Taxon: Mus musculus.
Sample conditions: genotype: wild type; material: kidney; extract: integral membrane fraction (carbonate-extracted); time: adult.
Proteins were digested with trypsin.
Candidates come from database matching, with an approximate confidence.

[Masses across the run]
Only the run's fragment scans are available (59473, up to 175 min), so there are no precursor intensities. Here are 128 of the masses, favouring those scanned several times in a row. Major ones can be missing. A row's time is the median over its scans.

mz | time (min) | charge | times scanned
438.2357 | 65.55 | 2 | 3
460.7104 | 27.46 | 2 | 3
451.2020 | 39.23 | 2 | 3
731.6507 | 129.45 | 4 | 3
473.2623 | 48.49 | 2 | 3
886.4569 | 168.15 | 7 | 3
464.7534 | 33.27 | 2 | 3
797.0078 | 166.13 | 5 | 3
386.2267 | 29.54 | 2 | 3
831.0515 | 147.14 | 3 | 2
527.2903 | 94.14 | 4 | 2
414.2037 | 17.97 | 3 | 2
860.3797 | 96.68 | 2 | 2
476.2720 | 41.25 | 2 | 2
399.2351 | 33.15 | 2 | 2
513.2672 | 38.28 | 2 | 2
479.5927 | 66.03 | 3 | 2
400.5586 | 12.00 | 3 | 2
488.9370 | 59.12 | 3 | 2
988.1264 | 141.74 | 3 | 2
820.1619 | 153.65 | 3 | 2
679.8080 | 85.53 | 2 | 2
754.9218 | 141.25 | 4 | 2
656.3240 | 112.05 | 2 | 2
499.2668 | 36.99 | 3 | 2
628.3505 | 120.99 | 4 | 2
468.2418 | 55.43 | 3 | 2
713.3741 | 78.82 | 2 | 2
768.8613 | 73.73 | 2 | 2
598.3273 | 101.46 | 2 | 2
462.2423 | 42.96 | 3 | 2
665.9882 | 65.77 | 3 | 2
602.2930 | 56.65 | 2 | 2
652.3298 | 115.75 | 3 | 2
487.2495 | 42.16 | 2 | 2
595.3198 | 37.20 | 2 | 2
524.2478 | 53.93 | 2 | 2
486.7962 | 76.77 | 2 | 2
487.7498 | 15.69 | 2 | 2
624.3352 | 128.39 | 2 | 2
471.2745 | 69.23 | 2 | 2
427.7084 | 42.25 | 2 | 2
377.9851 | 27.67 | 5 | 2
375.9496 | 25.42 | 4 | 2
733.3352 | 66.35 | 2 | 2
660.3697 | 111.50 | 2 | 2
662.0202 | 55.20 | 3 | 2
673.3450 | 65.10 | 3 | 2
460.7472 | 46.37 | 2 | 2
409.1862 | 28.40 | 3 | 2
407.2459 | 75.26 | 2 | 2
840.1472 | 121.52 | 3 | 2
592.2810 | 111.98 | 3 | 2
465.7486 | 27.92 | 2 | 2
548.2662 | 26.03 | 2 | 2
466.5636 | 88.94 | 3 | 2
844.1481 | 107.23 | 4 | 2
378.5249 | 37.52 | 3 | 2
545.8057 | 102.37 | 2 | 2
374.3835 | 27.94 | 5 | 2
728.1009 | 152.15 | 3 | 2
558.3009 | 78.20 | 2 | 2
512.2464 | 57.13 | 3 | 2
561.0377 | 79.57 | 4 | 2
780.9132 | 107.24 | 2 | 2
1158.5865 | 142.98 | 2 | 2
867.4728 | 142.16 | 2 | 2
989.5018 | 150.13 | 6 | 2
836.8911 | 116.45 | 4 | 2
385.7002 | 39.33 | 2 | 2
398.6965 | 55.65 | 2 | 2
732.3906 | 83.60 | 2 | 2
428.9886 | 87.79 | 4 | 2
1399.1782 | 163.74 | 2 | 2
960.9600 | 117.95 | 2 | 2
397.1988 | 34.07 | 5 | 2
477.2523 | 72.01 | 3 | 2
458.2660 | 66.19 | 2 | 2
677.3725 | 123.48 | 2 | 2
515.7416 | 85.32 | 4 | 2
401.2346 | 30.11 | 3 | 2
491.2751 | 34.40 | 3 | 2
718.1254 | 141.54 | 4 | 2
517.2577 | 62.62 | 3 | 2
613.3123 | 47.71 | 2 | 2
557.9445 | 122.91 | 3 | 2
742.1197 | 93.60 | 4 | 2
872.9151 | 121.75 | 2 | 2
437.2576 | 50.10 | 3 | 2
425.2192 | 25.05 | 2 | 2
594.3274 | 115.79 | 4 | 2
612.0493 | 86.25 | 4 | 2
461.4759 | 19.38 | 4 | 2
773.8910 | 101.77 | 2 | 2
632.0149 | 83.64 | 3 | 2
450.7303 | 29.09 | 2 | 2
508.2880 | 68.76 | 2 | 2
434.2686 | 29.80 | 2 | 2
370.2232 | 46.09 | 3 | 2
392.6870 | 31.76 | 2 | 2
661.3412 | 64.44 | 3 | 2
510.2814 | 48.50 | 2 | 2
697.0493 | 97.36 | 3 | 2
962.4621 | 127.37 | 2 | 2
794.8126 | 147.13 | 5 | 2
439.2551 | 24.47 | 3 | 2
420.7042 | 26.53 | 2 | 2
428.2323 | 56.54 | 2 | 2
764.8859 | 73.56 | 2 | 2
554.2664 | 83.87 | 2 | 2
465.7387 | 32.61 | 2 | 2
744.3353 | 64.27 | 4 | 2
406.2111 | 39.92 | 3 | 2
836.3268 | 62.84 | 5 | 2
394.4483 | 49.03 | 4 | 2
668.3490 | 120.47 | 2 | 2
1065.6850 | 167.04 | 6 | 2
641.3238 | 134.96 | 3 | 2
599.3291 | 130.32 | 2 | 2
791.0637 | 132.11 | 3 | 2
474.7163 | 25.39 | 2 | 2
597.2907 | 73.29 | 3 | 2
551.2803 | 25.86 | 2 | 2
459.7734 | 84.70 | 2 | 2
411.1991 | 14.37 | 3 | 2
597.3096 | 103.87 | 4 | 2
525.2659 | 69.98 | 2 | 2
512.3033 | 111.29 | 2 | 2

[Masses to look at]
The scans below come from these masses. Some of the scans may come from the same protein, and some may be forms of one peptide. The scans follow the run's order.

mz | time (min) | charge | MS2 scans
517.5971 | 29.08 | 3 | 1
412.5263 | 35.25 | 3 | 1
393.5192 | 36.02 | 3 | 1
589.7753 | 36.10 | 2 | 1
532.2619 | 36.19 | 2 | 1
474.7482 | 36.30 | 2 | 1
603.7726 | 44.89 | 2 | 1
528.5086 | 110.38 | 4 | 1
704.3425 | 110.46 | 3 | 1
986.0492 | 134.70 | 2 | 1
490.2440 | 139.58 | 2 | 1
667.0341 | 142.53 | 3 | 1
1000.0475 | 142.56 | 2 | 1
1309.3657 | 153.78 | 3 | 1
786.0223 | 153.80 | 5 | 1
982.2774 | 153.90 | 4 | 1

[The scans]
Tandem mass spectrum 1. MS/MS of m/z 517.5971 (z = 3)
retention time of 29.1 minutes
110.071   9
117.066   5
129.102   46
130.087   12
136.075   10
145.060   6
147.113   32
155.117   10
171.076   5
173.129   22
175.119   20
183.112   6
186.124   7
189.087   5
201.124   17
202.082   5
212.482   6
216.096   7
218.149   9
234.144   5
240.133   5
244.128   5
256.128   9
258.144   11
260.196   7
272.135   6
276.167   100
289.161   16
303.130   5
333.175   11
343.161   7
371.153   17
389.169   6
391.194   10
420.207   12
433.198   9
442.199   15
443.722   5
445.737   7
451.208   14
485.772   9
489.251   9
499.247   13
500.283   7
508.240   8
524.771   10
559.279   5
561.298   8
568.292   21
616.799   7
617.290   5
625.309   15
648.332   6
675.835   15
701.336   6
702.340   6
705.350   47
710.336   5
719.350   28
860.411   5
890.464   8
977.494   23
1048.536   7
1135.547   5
ID: LSTNSASK(+57.02)GSAVDTR (90%)
Source protein: Amino acid transporter heavy chain SLC3A1 (Slc3a1, Q91WV7)
Fragment annotation: internal GS-CO 117.066; internal GS 145.060; internal ST-H2O 171.076; a2 173.129; y1 175.119; b2-H2O 183.112; internal ST 189.087; b2 201.124; internal NS 202.082; internal TN 216.096; internal SAV-H2O 240.133; internal SAV 258.144; y2 276.167; internal STN 303.130; y3 391.194; b9-NH3++ 443.722; y8++ 445.737; y9++ 489.251; y10++ 524.771; y11-H2O++ 559.279; y5 561.298; y11++ 568.292; y12-NH3++ 616.799; y12++ 625.309; y6 648.332; y13++ 675.835; y7 705.350; y14-H2O++ 710.336; y14++ 719.350; y8 890.464; y9 977.494; y10 1048.536

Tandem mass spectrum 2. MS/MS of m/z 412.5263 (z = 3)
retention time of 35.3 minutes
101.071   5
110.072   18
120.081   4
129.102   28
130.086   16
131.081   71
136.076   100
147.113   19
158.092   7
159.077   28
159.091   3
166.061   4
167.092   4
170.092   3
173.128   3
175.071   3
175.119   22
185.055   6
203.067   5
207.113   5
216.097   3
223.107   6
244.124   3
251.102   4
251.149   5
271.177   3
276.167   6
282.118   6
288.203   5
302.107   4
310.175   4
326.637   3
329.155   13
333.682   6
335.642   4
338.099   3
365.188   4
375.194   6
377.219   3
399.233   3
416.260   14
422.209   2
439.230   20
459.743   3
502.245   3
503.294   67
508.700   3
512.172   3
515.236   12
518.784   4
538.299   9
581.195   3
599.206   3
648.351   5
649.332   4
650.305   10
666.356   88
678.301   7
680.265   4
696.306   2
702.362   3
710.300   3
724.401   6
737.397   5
ID: DDSH(+57.02)SVVYTR (70%)
Source protein: Amino acid transporter heavy chain SLC3A1 (Slc3a1, Q91WV7), if the peptide is right
Fragment annotation: immonium H 110.072; immonium Y 136.076; y1-NH3 158.092; y1 175.119; a2 203.067; y2 276.167; y3 439.230; y7++ 459.743; b4 512.172; y4 538.299; b5-H2O 581.195; b5 599.206; b6-H2O 680.265; y6 724.401

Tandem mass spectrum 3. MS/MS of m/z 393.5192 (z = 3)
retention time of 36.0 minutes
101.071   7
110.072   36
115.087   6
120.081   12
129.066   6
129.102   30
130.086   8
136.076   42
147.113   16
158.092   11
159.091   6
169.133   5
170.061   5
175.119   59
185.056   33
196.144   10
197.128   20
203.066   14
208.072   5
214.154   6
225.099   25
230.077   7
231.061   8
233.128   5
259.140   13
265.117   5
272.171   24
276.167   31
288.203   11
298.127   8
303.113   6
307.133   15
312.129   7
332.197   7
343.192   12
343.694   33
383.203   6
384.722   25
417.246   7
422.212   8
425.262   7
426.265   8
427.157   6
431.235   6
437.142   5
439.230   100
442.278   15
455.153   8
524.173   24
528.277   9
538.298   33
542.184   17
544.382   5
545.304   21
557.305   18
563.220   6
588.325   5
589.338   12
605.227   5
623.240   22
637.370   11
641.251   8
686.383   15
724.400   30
ID: DDSHSVVYTR (99%)
Source protein: Amino acid transporter heavy chain SLC3A1 (Slc3a1, Q91WV7)
Fragment annotation: immonium H 110.072; immonium Y 136.076; y1-NH3 158.092; y1 175.119; a2 203.066; internal SH 225.099; b2 231.061; y2-NH3 259.140; internal YT 265.117; y2 276.167; internal SHS 312.129; a4 427.157; y7++ 431.235; b4-H2O 437.142; y3 439.230; b4 455.153; b5-H2O 524.173; y4 538.298; b5 542.184; b6-H2O 623.240; y5 637.370; b6 641.251; y6 724.400

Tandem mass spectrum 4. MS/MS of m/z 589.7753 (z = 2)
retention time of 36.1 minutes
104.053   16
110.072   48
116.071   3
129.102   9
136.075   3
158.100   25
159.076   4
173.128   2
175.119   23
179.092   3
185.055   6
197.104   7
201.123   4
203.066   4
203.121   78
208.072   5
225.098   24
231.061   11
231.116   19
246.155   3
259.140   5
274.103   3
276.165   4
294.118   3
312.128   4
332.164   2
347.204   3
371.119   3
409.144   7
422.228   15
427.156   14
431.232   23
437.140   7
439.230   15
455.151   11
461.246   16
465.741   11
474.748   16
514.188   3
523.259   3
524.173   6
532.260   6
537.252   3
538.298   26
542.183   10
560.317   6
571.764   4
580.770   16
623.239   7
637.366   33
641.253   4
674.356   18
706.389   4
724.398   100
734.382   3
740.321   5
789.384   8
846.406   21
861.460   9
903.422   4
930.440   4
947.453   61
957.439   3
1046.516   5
Same neutral mass as scan 3, in a different charge state and at about the same time. Recurring here: that scan's b6, y1, y2, y3, y4, y5, y6 and y7++.
ID: DDSHSVVYTR (99%)
Source protein: Amino acid transporter heavy chain SLC3A1 (Slc3a1, Q91WV7)
Fragment annotation: immonium H 110.072; immonium Y 136.075; y1 175.119; internal SH-CO 197.104; a2 203.066; internal SH 225.098; b2 231.061; y2-NH3 259.140; y2 276.165; b6-H2O++ 312.128; y7-H2O++ 422.228; a4 427.156; y7++ 431.232; b4-H2O 437.140; y3 439.230; b4 455.151; y8-H2O++ 465.741; y8++ 474.748; a5 514.188; y9-H2O++ 523.259; b5-H2O 524.173; y9++ 532.260; y4 538.298; b5 542.183; parent-H2O++ 580.770; b6-H2O 623.239; y5 637.366; b6 641.253; y6-H2O 706.389; y6 724.398; b7 740.321; y7 861.460
Another precursor seems to contribute: MVTGDNVNTAR (2+, m/z 589.29): b2 231.116; y2 246.155; b3 332.164; y3 347.204; y4 461.246; y5 560.317; y6 674.356; y7 789.384; y8 846.406; y9 947.453; y10 1046.516

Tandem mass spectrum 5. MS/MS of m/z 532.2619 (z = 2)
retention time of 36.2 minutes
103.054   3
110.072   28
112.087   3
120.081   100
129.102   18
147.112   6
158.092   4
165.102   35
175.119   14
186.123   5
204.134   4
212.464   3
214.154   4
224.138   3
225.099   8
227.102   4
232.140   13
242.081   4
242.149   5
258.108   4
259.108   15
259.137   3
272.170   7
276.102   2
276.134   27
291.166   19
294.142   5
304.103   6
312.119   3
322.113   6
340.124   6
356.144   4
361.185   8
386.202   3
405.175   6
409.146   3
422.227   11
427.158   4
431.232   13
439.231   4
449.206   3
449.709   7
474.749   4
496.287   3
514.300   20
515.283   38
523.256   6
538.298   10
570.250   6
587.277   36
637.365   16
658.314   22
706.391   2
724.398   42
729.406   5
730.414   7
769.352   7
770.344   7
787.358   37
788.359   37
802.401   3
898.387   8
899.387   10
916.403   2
Relative to scan 3, the neutral mass is about 115.03 Da lighter. Shared peaks include that scan's y1, y3, y4, y5, y6 and y7++. Moved by the same mass: scan 3's b4 to 340.124 (b3 here), b5 to 427.158 (b4 here).
ID: DSHSVVYTR (99%)
Source protein: Amino acid transporter heavy chain SLC3A1 (Slc3a1, Q91WV7)
Fragment annotation: immonium H 110.072; immonium R-NH3 112.087; y1-NH3 158.092; y1 175.119; y2-NH3 259.137; b3-H2O 322.113; b3 340.124; b4-H2O 409.146; y7-H2O++ 422.227; b4 427.158; y7++ 431.232; y3 439.231; y8++ 474.749; parent-H2O++ 523.256; y4 538.298; y5 637.365; y6-H2O 706.391; y6 724.398; b7-H2O 770.344; b7 788.359

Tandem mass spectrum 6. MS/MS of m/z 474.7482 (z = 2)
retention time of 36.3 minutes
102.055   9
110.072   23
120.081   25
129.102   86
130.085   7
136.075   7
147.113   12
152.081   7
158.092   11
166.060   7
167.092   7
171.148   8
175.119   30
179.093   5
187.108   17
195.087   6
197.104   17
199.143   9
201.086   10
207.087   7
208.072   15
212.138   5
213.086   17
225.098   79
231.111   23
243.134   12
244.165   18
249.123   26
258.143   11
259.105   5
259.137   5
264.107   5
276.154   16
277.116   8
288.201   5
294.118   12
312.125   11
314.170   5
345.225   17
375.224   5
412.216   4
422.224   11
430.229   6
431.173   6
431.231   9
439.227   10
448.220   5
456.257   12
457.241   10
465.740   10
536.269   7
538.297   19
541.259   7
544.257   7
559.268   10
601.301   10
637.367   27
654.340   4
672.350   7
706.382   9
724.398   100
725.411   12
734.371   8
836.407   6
Relative to scan 5, the neutral mass is about 115.03 Da lighter. Recurring here: that scan's y1, y3, y4, y5, y6 and y7++. Shifted by that mass: that scan's b3 to 225.098 (b2 here), b4 to 312.125 (b3 here).
ID: SHSVVYTR (99%)
Source protein: Amino acid transporter heavy chain SLC3A1 (Slc3a1, Q91WV7)
Fragment annotation: immonium H 110.072; immonium Y 136.075; y1-NH3 158.092; internal VV-CO 171.148; y1 175.119; internal SV 187.108; a2 197.104; internal VV 199.143; b2-H2O 207.087; b2 225.098; y2-NH3 259.137; b3-H2O 294.118; b3 312.125; y7-H2O++ 422.224; y7++ 431.231; y3 439.227; parent-H2O++ 465.740; y4 538.297; y5 637.367; y6-H2O 706.382; y6 724.398

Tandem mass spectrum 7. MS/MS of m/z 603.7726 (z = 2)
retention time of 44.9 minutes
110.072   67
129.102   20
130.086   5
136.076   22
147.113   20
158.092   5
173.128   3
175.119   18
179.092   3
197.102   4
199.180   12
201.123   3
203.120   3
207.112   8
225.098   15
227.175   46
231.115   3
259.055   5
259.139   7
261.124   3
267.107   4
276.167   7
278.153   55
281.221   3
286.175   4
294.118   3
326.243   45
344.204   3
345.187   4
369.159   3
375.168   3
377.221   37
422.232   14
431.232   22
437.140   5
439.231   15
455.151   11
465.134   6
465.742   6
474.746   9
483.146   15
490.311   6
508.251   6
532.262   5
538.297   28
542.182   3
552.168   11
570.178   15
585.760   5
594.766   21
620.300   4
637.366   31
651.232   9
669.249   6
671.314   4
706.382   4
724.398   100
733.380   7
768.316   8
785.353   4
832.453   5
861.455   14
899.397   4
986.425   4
Compared with scan 4, this peptide measures about 27.99 Da heavier. Shared peaks include scan 4's y3, y4, y5, y6, y7, y7++, y8++ and y9++. Moved by the same mass: scan 4's b2 to 259.055, b4 to 483.146, b5 to 570.178, b6 to 669.249, b7 to 768.316.
ID: (+27.99)-DDSHSVVYTR (85%)
Source protein: Amino acid transporter heavy chain SLC3A1 (Slc3a1, Q91WV7)
Fragment annotation: immonium H 110.072; immonium Y 136.076; y1-NH3 158.092; y1 175.119; internal SH-CO 197.102; internal SH 225.098; b2 259.055; y2-NH3 259.139; y2 276.167; internal SVV 286.175; y7++ 431.232; y3 439.231; a4 455.151; b4-H2O 465.134; y8-H2O++ 465.742; y8++ 474.746; b4 483.146; y9++ 532.262; y4 538.297; a5 542.182; b5-H2O 552.168; b5 570.178; parent-H2O++ 594.766; y5 637.366; b6-H2O 651.232; b6 669.249; y6-H2O 706.382; y6 724.398; b7 768.316; y7 861.455

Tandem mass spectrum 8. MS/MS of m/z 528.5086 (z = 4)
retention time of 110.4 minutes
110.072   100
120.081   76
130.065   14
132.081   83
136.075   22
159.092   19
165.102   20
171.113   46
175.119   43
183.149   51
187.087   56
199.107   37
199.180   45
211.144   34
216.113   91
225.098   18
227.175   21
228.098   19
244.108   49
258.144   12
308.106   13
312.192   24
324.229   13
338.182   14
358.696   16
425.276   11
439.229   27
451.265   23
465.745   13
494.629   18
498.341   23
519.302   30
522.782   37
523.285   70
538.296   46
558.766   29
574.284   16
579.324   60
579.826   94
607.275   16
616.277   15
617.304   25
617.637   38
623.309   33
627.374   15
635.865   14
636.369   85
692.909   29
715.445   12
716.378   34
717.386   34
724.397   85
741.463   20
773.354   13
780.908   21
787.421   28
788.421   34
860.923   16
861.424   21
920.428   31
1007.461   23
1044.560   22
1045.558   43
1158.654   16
Relative to scan 4, the neutral mass is about 932.47 Da heavier. The peaks in common include scan 4's y1, y3, y4 and y6.
ID: GWFC(+57.02)LLRDDSHSVVYTR (90%)
Source protein: Amino acid transporter heavy chain SLC3A1 (Slc3a1, Q91WV7)
Fragment annotation: immonium H 110.072; immonium F 120.081; immonium Y 136.075; immonium W 159.092; y1 175.119; a2 216.113; b2 244.108; y3 439.229; y8-H2O++ 465.745; y4 538.296; y14+++ 574.284; y15+++ 623.309; y6 724.397; y13++ 780.908; y14++ 860.923; y14++ isotope 861.424
Another precursor seems to contribute: TPILLGSLAHQIYR (3+, m/z 527.98): b2 199.107; b3 312.192; y2 338.182; b4 425.276; y3 451.265; y4 579.324; y5 716.378; y6 787.421; y9 1044.560

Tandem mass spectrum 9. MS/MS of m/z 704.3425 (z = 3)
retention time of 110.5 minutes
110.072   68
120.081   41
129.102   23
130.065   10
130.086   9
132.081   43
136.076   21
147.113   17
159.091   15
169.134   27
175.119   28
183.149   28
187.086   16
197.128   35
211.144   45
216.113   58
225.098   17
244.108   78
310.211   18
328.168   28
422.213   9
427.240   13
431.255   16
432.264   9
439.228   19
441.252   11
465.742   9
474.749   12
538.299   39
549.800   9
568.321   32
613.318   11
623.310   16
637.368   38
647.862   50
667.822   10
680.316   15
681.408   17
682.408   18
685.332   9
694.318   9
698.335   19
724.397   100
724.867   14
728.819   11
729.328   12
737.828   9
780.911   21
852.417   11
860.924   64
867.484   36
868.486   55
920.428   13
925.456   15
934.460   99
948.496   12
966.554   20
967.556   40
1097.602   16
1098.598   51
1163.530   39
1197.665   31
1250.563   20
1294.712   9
The same neutral mass as scan 8, in a different charge state and at about the same time. The peaks in common include scan 8's b2, y1, y3, y4, y6, y13++, y14++ and y15+++.
ID: GWFC(+57.02)LLRDDSHSVVYTR (99%)
Source protein: Amino acid transporter heavy chain SLC3A1 (Slc3a1, Q91WV7)
Fragment annotation: immonium H 110.072; immonium F 120.081; immonium Y 136.076; immonium W 159.091; y1 175.119; a2 216.113; internal SH 225.098; b2 244.108; y3 439.228; y8-H2O++ 465.742; y8++ 474.749; y4 538.299; y15+++ 623.310; y5 637.368; y11++ 667.822; y16+++ 685.332; b11++ 694.318; parent-H2O+++ 698.335; y6 724.397; b12-H2O++ 728.819; b12++ 737.828; y13++ 780.911; y14-NH3++ 852.417; y14++ 860.924; y15-H2O++ 925.456; y15++ 934.460; y8 948.496; b9 1163.530; b10 1250.563
Another precursor seems to contribute: LPVMVWIHGGGLK (2+, m/z 703.90): y1 147.113; b2 211.144; b3 310.211; b4 441.252; y6 568.321; y7 681.408; y8 867.484; y9 966.554

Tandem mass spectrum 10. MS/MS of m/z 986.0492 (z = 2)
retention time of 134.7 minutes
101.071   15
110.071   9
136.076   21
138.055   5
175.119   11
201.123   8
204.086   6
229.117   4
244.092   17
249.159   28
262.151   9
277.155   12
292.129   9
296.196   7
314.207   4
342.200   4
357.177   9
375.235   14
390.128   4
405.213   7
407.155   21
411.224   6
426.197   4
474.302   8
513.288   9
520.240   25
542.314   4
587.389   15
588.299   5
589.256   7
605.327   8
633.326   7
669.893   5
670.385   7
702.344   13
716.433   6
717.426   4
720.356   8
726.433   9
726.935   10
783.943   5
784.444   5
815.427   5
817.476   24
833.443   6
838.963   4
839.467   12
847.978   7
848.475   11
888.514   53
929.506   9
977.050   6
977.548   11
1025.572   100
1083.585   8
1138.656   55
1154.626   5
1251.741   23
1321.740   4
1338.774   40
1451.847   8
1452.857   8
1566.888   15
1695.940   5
ID: LYQDLSLLHATELVLSR (99%)
Source protein: Amino acid transporter heavy chain SLC3A1 (Slc3a1, Q91WV7)
Fragment annotation: immonium Q 101.071; immonium H 110.071; immonium Y 136.076; y1 175.119; internal LS 201.123; internal DL 229.117; internal QD 244.092; a2 249.159; y2 262.151; b2 277.155; internal YQ 292.129; internal LSL-H2O 296.196; internal LSL 314.207; internal ELV 342.200; internal QDL 357.177; y3 375.235; b3 405.213; internal YQD 407.155; y4 474.302; y9++ 513.288; b4 520.240; y5 587.389; a5 605.327; b5 633.326; y12++ 669.893; b6-H2O 702.344; y6 716.433; y13-H2O++ 717.426; b6 720.356; y13++ 726.433; y13++ isotope 726.935; y14++ 783.943; y14++ isotope 784.444; b7-H2O 815.427; y7 817.476; b7 833.443; y15-H2O++ 838.963; y15-NH3++ 839.467; y15++ 847.978; y15++ isotope 848.475; y8 888.514; y16++ 929.506; parent-H2O++ 977.050; parent-H2O++ isotope 977.548; y9 1025.572; b9 1083.585; y10 1138.656; b10 1154.626; y11 1251.741; y12-NH3 1321.740; y12 1338.774; y13 1451.847; y13 isotope 1452.857; y14 1566.888

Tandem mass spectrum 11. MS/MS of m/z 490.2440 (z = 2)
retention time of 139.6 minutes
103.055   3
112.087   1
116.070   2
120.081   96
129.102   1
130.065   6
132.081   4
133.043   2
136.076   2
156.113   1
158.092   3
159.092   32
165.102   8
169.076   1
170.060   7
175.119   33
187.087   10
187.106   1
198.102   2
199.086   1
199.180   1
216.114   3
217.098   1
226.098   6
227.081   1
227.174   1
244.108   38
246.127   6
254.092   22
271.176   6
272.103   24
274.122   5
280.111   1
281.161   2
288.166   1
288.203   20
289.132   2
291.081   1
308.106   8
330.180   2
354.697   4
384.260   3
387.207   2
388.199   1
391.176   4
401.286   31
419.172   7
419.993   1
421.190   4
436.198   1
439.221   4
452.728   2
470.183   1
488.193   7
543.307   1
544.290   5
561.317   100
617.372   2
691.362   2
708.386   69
ID: (+27.99)-GWFC(+57.02)LLR (85%)
Source protein: Amino acid transporter heavy chain SLC3A1 (Slc3a1, Q91WV7)
Fragment annotation: immonium R-NH3 112.087; immonium F 120.081; immonium C(cam) 133.043; y1-NH3 158.092; immonium W 159.092; y1 175.119; internal LL-CO 199.180; internal LL 227.174; a2 244.108; internal C(+57.02)L-CO 246.127; b2-H2O 254.092; y2-NH3 271.176; b2 272.103; internal C(+57.02)L 274.122; internal FC(+57.02)-CO 280.111; y4++ 281.161; y2 288.203; internal FC(+57.02) 308.106; y5++ 354.697; y3-NH3 384.260; internal C(+57.02)LL 387.207; a3 391.176; y3 401.286; b3 419.172; internal FC(+57.02)L 421.190; y6-NH3++ 439.221; y4-H2O 543.307; y4-NH3 544.290; y4 561.317; y5-NH3 691.362; y5 708.386

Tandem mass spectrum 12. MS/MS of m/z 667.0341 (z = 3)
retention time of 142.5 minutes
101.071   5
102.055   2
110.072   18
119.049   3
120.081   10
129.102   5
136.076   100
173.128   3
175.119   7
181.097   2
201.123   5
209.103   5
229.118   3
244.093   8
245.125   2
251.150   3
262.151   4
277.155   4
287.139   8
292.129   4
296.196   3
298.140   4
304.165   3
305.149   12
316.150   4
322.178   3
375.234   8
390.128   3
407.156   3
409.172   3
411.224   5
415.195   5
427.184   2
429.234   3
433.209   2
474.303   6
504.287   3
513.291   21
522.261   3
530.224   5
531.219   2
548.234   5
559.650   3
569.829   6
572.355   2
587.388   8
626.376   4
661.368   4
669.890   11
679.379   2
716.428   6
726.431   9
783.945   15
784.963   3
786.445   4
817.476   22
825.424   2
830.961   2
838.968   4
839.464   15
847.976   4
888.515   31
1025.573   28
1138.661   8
Compared with scan 10, the neutral mass is about 28.00 Da heavier. Recurring here: scan 10's y8, y9, y9++, y10, y12++, y13++, y14++ and y15++. Shifted by that mass: scan 10's b2 to 305.149, b3 to 433.209, b4 to 548.234.
ID: (+27.99)-LYQDLSLLHATELVLSR (70%)
Source protein: Amino acid transporter heavy chain SLC3A1 (Slc3a1, Q91WV7), if the peptide is right
Fragment annotation: immonium Q 101.071; immonium E 102.055; immonium H 110.072; immonium Y 136.076; internal LS-CO 173.128; y1 175.119; internal LS 201.123; internal HA 209.103; internal DL 229.118; internal QD 244.093; y2-NH3 245.125; internal LH 251.150; y2 262.151; a2 277.155; b2-H2O 287.139; internal YQ 292.129; internal DLS-H2O 298.140; b2 305.149; internal DLS 316.150; y3 375.234; internal YQD 407.156; b3-H2O 415.195; internal DLSL 429.234; b3 433.209; y4 474.303; y9-H2O++ 504.287; y9++ 513.291; b4-H2O 530.224; b4 548.234; y10++ 569.829; y5 587.388; y11++ 626.376; y12++ 669.890; y6 716.428; y13++ 726.431; y14++ 783.945; y7 817.476; y15-H2O++ 838.968; y15-NH3++ 839.464; y15++ 847.976; y8 888.515; y9 1025.573; y10 1138.661

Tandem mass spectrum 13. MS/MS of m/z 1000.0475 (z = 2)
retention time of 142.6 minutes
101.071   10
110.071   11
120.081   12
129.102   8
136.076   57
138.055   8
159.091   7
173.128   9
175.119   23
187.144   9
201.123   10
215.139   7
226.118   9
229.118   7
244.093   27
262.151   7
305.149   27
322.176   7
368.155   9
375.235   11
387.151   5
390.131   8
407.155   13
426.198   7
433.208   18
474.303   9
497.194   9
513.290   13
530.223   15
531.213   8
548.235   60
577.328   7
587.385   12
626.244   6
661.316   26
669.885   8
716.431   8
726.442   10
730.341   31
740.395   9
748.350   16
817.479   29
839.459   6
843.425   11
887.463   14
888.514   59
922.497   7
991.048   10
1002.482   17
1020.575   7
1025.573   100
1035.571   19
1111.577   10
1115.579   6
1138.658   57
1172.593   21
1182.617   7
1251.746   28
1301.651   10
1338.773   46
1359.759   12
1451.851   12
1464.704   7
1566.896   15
Relative to scan 10, this peptide measures about 28.00 Da heavier. The peaks in common include that scan's y9, y9++, y10, y11, y12, y12++, y13 and y14. Moved by the same mass: scan 10's b2 to 305.149, b3 to 433.208, b4 to 548.235, b5 to 661.316, b6 to 748.350.
ID: (+27.99)-LYQDLSLLHATELVLSR (85%)
Source protein: Amino acid transporter heavy chain SLC3A1 (Slc3a1, Q91WV7)
Fragment annotation: immonium Q 101.071; immonium H 110.071; immonium Y 136.076; internal LS-CO 173.128; y1 175.119; internal LS 201.123; internal DL 229.118; internal QD 244.093; y2 262.151; b2 305.149; y3 375.235; internal YQD 407.155; b3 433.208; y4 474.303; y9++ 513.290; b4-H2O 530.223; b4-NH3 531.213; b4 548.235; y5 587.385; b5 661.316; y12++ 669.885; y6 716.431; b6-H2O 730.341; b6 748.350; y7 817.479; y15-NH3++ 839.459; b7-H2O 843.425; y8 888.514; parent-H2O++ 991.048; y9 1025.573; b9 1111.577; y10 1138.658; b10 1182.617; y11 1251.746; y12 1338.773; y13 1451.851; y14 1566.896

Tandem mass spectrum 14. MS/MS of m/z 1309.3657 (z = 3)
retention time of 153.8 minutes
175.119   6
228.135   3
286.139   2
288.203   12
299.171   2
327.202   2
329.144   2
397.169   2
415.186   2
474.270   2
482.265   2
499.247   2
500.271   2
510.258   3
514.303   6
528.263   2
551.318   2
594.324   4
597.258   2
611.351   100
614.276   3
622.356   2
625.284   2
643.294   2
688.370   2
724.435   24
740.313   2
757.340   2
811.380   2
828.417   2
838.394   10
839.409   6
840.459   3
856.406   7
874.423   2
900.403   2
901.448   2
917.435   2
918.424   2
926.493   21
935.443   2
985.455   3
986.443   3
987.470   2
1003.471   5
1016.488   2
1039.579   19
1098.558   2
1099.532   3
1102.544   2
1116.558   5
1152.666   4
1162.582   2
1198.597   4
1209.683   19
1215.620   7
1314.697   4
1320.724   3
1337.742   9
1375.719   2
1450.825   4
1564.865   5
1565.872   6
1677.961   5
ID: ELDGIDNVFLVVLNFGESSTVLNLQGIISDLPPELR (99%)
Source protein: Amino acid transporter heavy chain SLC3A1 (Slc3a1, Q91WV7)
Fragment annotation: y1 175.119; internal LN 228.135; internal LDG 286.139; y2 288.203; internal LQG 299.171; internal VLN 327.202; internal DNV 329.144; b4-H2O 397.169; b4 415.186; internal NVFL 474.270; a5 500.271; b5-H2O 510.258; y4 514.303; b5 528.263; y5-NH3 594.324; y5 611.351; b6-H2O 625.284; b6 643.294; y6 724.435; b7-NH3 740.313; b7 757.340; b8-H2O 838.394; b8 856.406; y8 926.493; b9-H2O 985.455; b9-NH3 986.443; b9 1003.471; y9 1039.579; b10-H2O 1098.558; b10-NH3 1099.532; b10 1116.558; y10 1152.666; b11-NH3 1198.597; y11 1209.683; b11 1215.620; b12 1314.697; y12-NH3 1320.724; y12 1337.742; y13 1450.825; y14 1564.865; y14 isotope 1565.872; y15 1677.961

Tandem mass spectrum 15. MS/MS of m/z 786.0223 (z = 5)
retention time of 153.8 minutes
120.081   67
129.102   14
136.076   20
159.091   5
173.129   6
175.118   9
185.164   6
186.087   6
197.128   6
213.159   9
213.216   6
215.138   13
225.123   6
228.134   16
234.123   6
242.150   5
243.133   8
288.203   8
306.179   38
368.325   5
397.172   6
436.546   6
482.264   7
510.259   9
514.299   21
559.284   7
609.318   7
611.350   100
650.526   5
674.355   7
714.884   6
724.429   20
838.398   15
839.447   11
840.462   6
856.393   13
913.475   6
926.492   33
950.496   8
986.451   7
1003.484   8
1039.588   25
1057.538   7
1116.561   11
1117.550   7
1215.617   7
The same neutral mass as scan 14, in a different charge state and at about the same time. Recurring here: that scan's b11, y1, y2, y4, y5, y6, y8 and y9.
ID: ELDGIDNVFLVVLNFGESSTVLNLQGIISDLPPELR (90%)
Source protein: Amino acid transporter heavy chain SLC3A1 (Slc3a1, Q91WV7)
Fragment annotation: immonium F 120.081; y1 175.118; internal LV-CO 185.164; internal QG 186.087; internal LV 213.159; a2 215.138; b2-H2O 225.123; internal LN 228.134; internal LQ 242.150; b2 243.133; y2 288.203; y5++ 306.179; b4-H2O 397.172; b5-H2O 510.259; y4 514.299; y5 611.350; y6 724.429; b8-H2O 838.398; y7 839.447; b8 856.393; y8 926.492; b9-NH3 986.451; b9 1003.484; y9 1039.588; b10 1116.561; b11 1215.617

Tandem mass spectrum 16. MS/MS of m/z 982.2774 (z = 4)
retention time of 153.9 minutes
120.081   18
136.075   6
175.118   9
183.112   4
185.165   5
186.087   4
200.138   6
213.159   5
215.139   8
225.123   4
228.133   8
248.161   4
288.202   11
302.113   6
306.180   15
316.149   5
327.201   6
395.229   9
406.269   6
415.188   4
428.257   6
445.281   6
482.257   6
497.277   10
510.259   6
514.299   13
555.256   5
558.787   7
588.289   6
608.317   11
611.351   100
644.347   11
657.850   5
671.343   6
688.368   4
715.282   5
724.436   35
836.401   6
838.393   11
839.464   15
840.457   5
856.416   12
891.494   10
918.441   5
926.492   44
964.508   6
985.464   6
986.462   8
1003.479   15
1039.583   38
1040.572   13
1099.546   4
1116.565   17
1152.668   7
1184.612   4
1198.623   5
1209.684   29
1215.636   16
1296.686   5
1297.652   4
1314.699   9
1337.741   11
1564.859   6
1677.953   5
The same neutral mass as scan 14, in a different charge state and at about the same time. The peaks in common include scan 14's y6, y8, y9, y10, y11, y12, y14 and y15.
ID: ELDGIDNVFLVVLNFGESSTVLNLQGIISDLPPELR (99%)
Source protein: Amino acid transporter heavy chain SLC3A1 (Slc3a1, Q91WV7)
Fragment annotation: immonium F 120.081; y1 175.118; internal LV-CO 185.165; internal QG 186.087; internal LN-CO 200.138; internal LV 213.159; a2 215.139; b2-H2O 225.123; internal LN 228.133; y2 288.202; y5++ 306.180; internal ISD 316.149; internal VLN 327.201; b4 415.188; y4-NH3 497.277; b5-H2O 510.259; y4 514.299; y5 611.351; y6 724.436; b8-H2O 838.393; y7 839.464; b8 856.416; y8 926.492; b9-H2O 985.464; b9-NH3 986.462; b9 1003.479; y9 1039.583; b10-NH3 1099.546; b10 1116.565; y10 1152.668; y22-NH3++ 1184.612; y11 1209.684; b11 1215.636; b12-H2O 1296.686; b12-NH3 1297.652; b12 1314.699; y12 1337.741; y14 1564.859; y15 1677.953

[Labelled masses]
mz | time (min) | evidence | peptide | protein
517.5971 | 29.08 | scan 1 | LSTNSASK(+57.02)GSAVDTR | Slc3a1
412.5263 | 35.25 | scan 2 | DDSH(+57.02)SVVYTR (uncertain) | Slc3a1, if the peptide is right
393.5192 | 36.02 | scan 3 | DDSHSVVYTR | Slc3a1
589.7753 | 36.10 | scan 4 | DDSHSVVYTR | Slc3a1
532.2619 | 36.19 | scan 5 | DSHSVVYTR | Slc3a1
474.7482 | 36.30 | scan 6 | SHSVVYTR | Slc3a1
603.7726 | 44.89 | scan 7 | (+27.99)-DDSHSVVYTR | Slc3a1
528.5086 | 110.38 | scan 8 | GWFC(+57.02)LLRDDSHSVVYTR | Slc3a1
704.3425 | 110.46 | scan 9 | GWFC(+57.02)LLRDDSHSVVYTR | Slc3a1
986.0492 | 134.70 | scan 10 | LYQDLSLLHATELVLSR | Slc3a1
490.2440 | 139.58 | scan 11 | (+27.99)-GWFC(+57.02)LLR | Slc3a1
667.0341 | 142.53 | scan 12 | (+27.99)-LYQDLSLLHATELVLSR (uncertain) | Slc3a1, if the peptide is right
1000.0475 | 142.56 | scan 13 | (+27.99)-LYQDLSLLHATELVLSR | Slc3a1
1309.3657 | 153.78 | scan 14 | ELDGIDNVFLVVLNFGESSTVLNLQGIISDLPPELR | Slc3a1
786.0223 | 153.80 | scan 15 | ELDGIDNVFLVVLNFGESSTVLNLQGIISDLPPELR | Slc3a1
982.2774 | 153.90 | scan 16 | ELDGIDNVFLVVLNFGESSTVLNLQGIISDLPPELR | Slc3a1

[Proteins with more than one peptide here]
- Scans 1, 3, 4, 5, 6, 7, 8, 9, 10, 11, 13, 14, 15 and 16: 8 peptides of Amino acid transporter heavy chain SLC3A1 (Slc3a1, Q91WV7). These scans cover residues 550-619 and 622-636 of its 685 residues. Scans 2 and 12 may belong here too.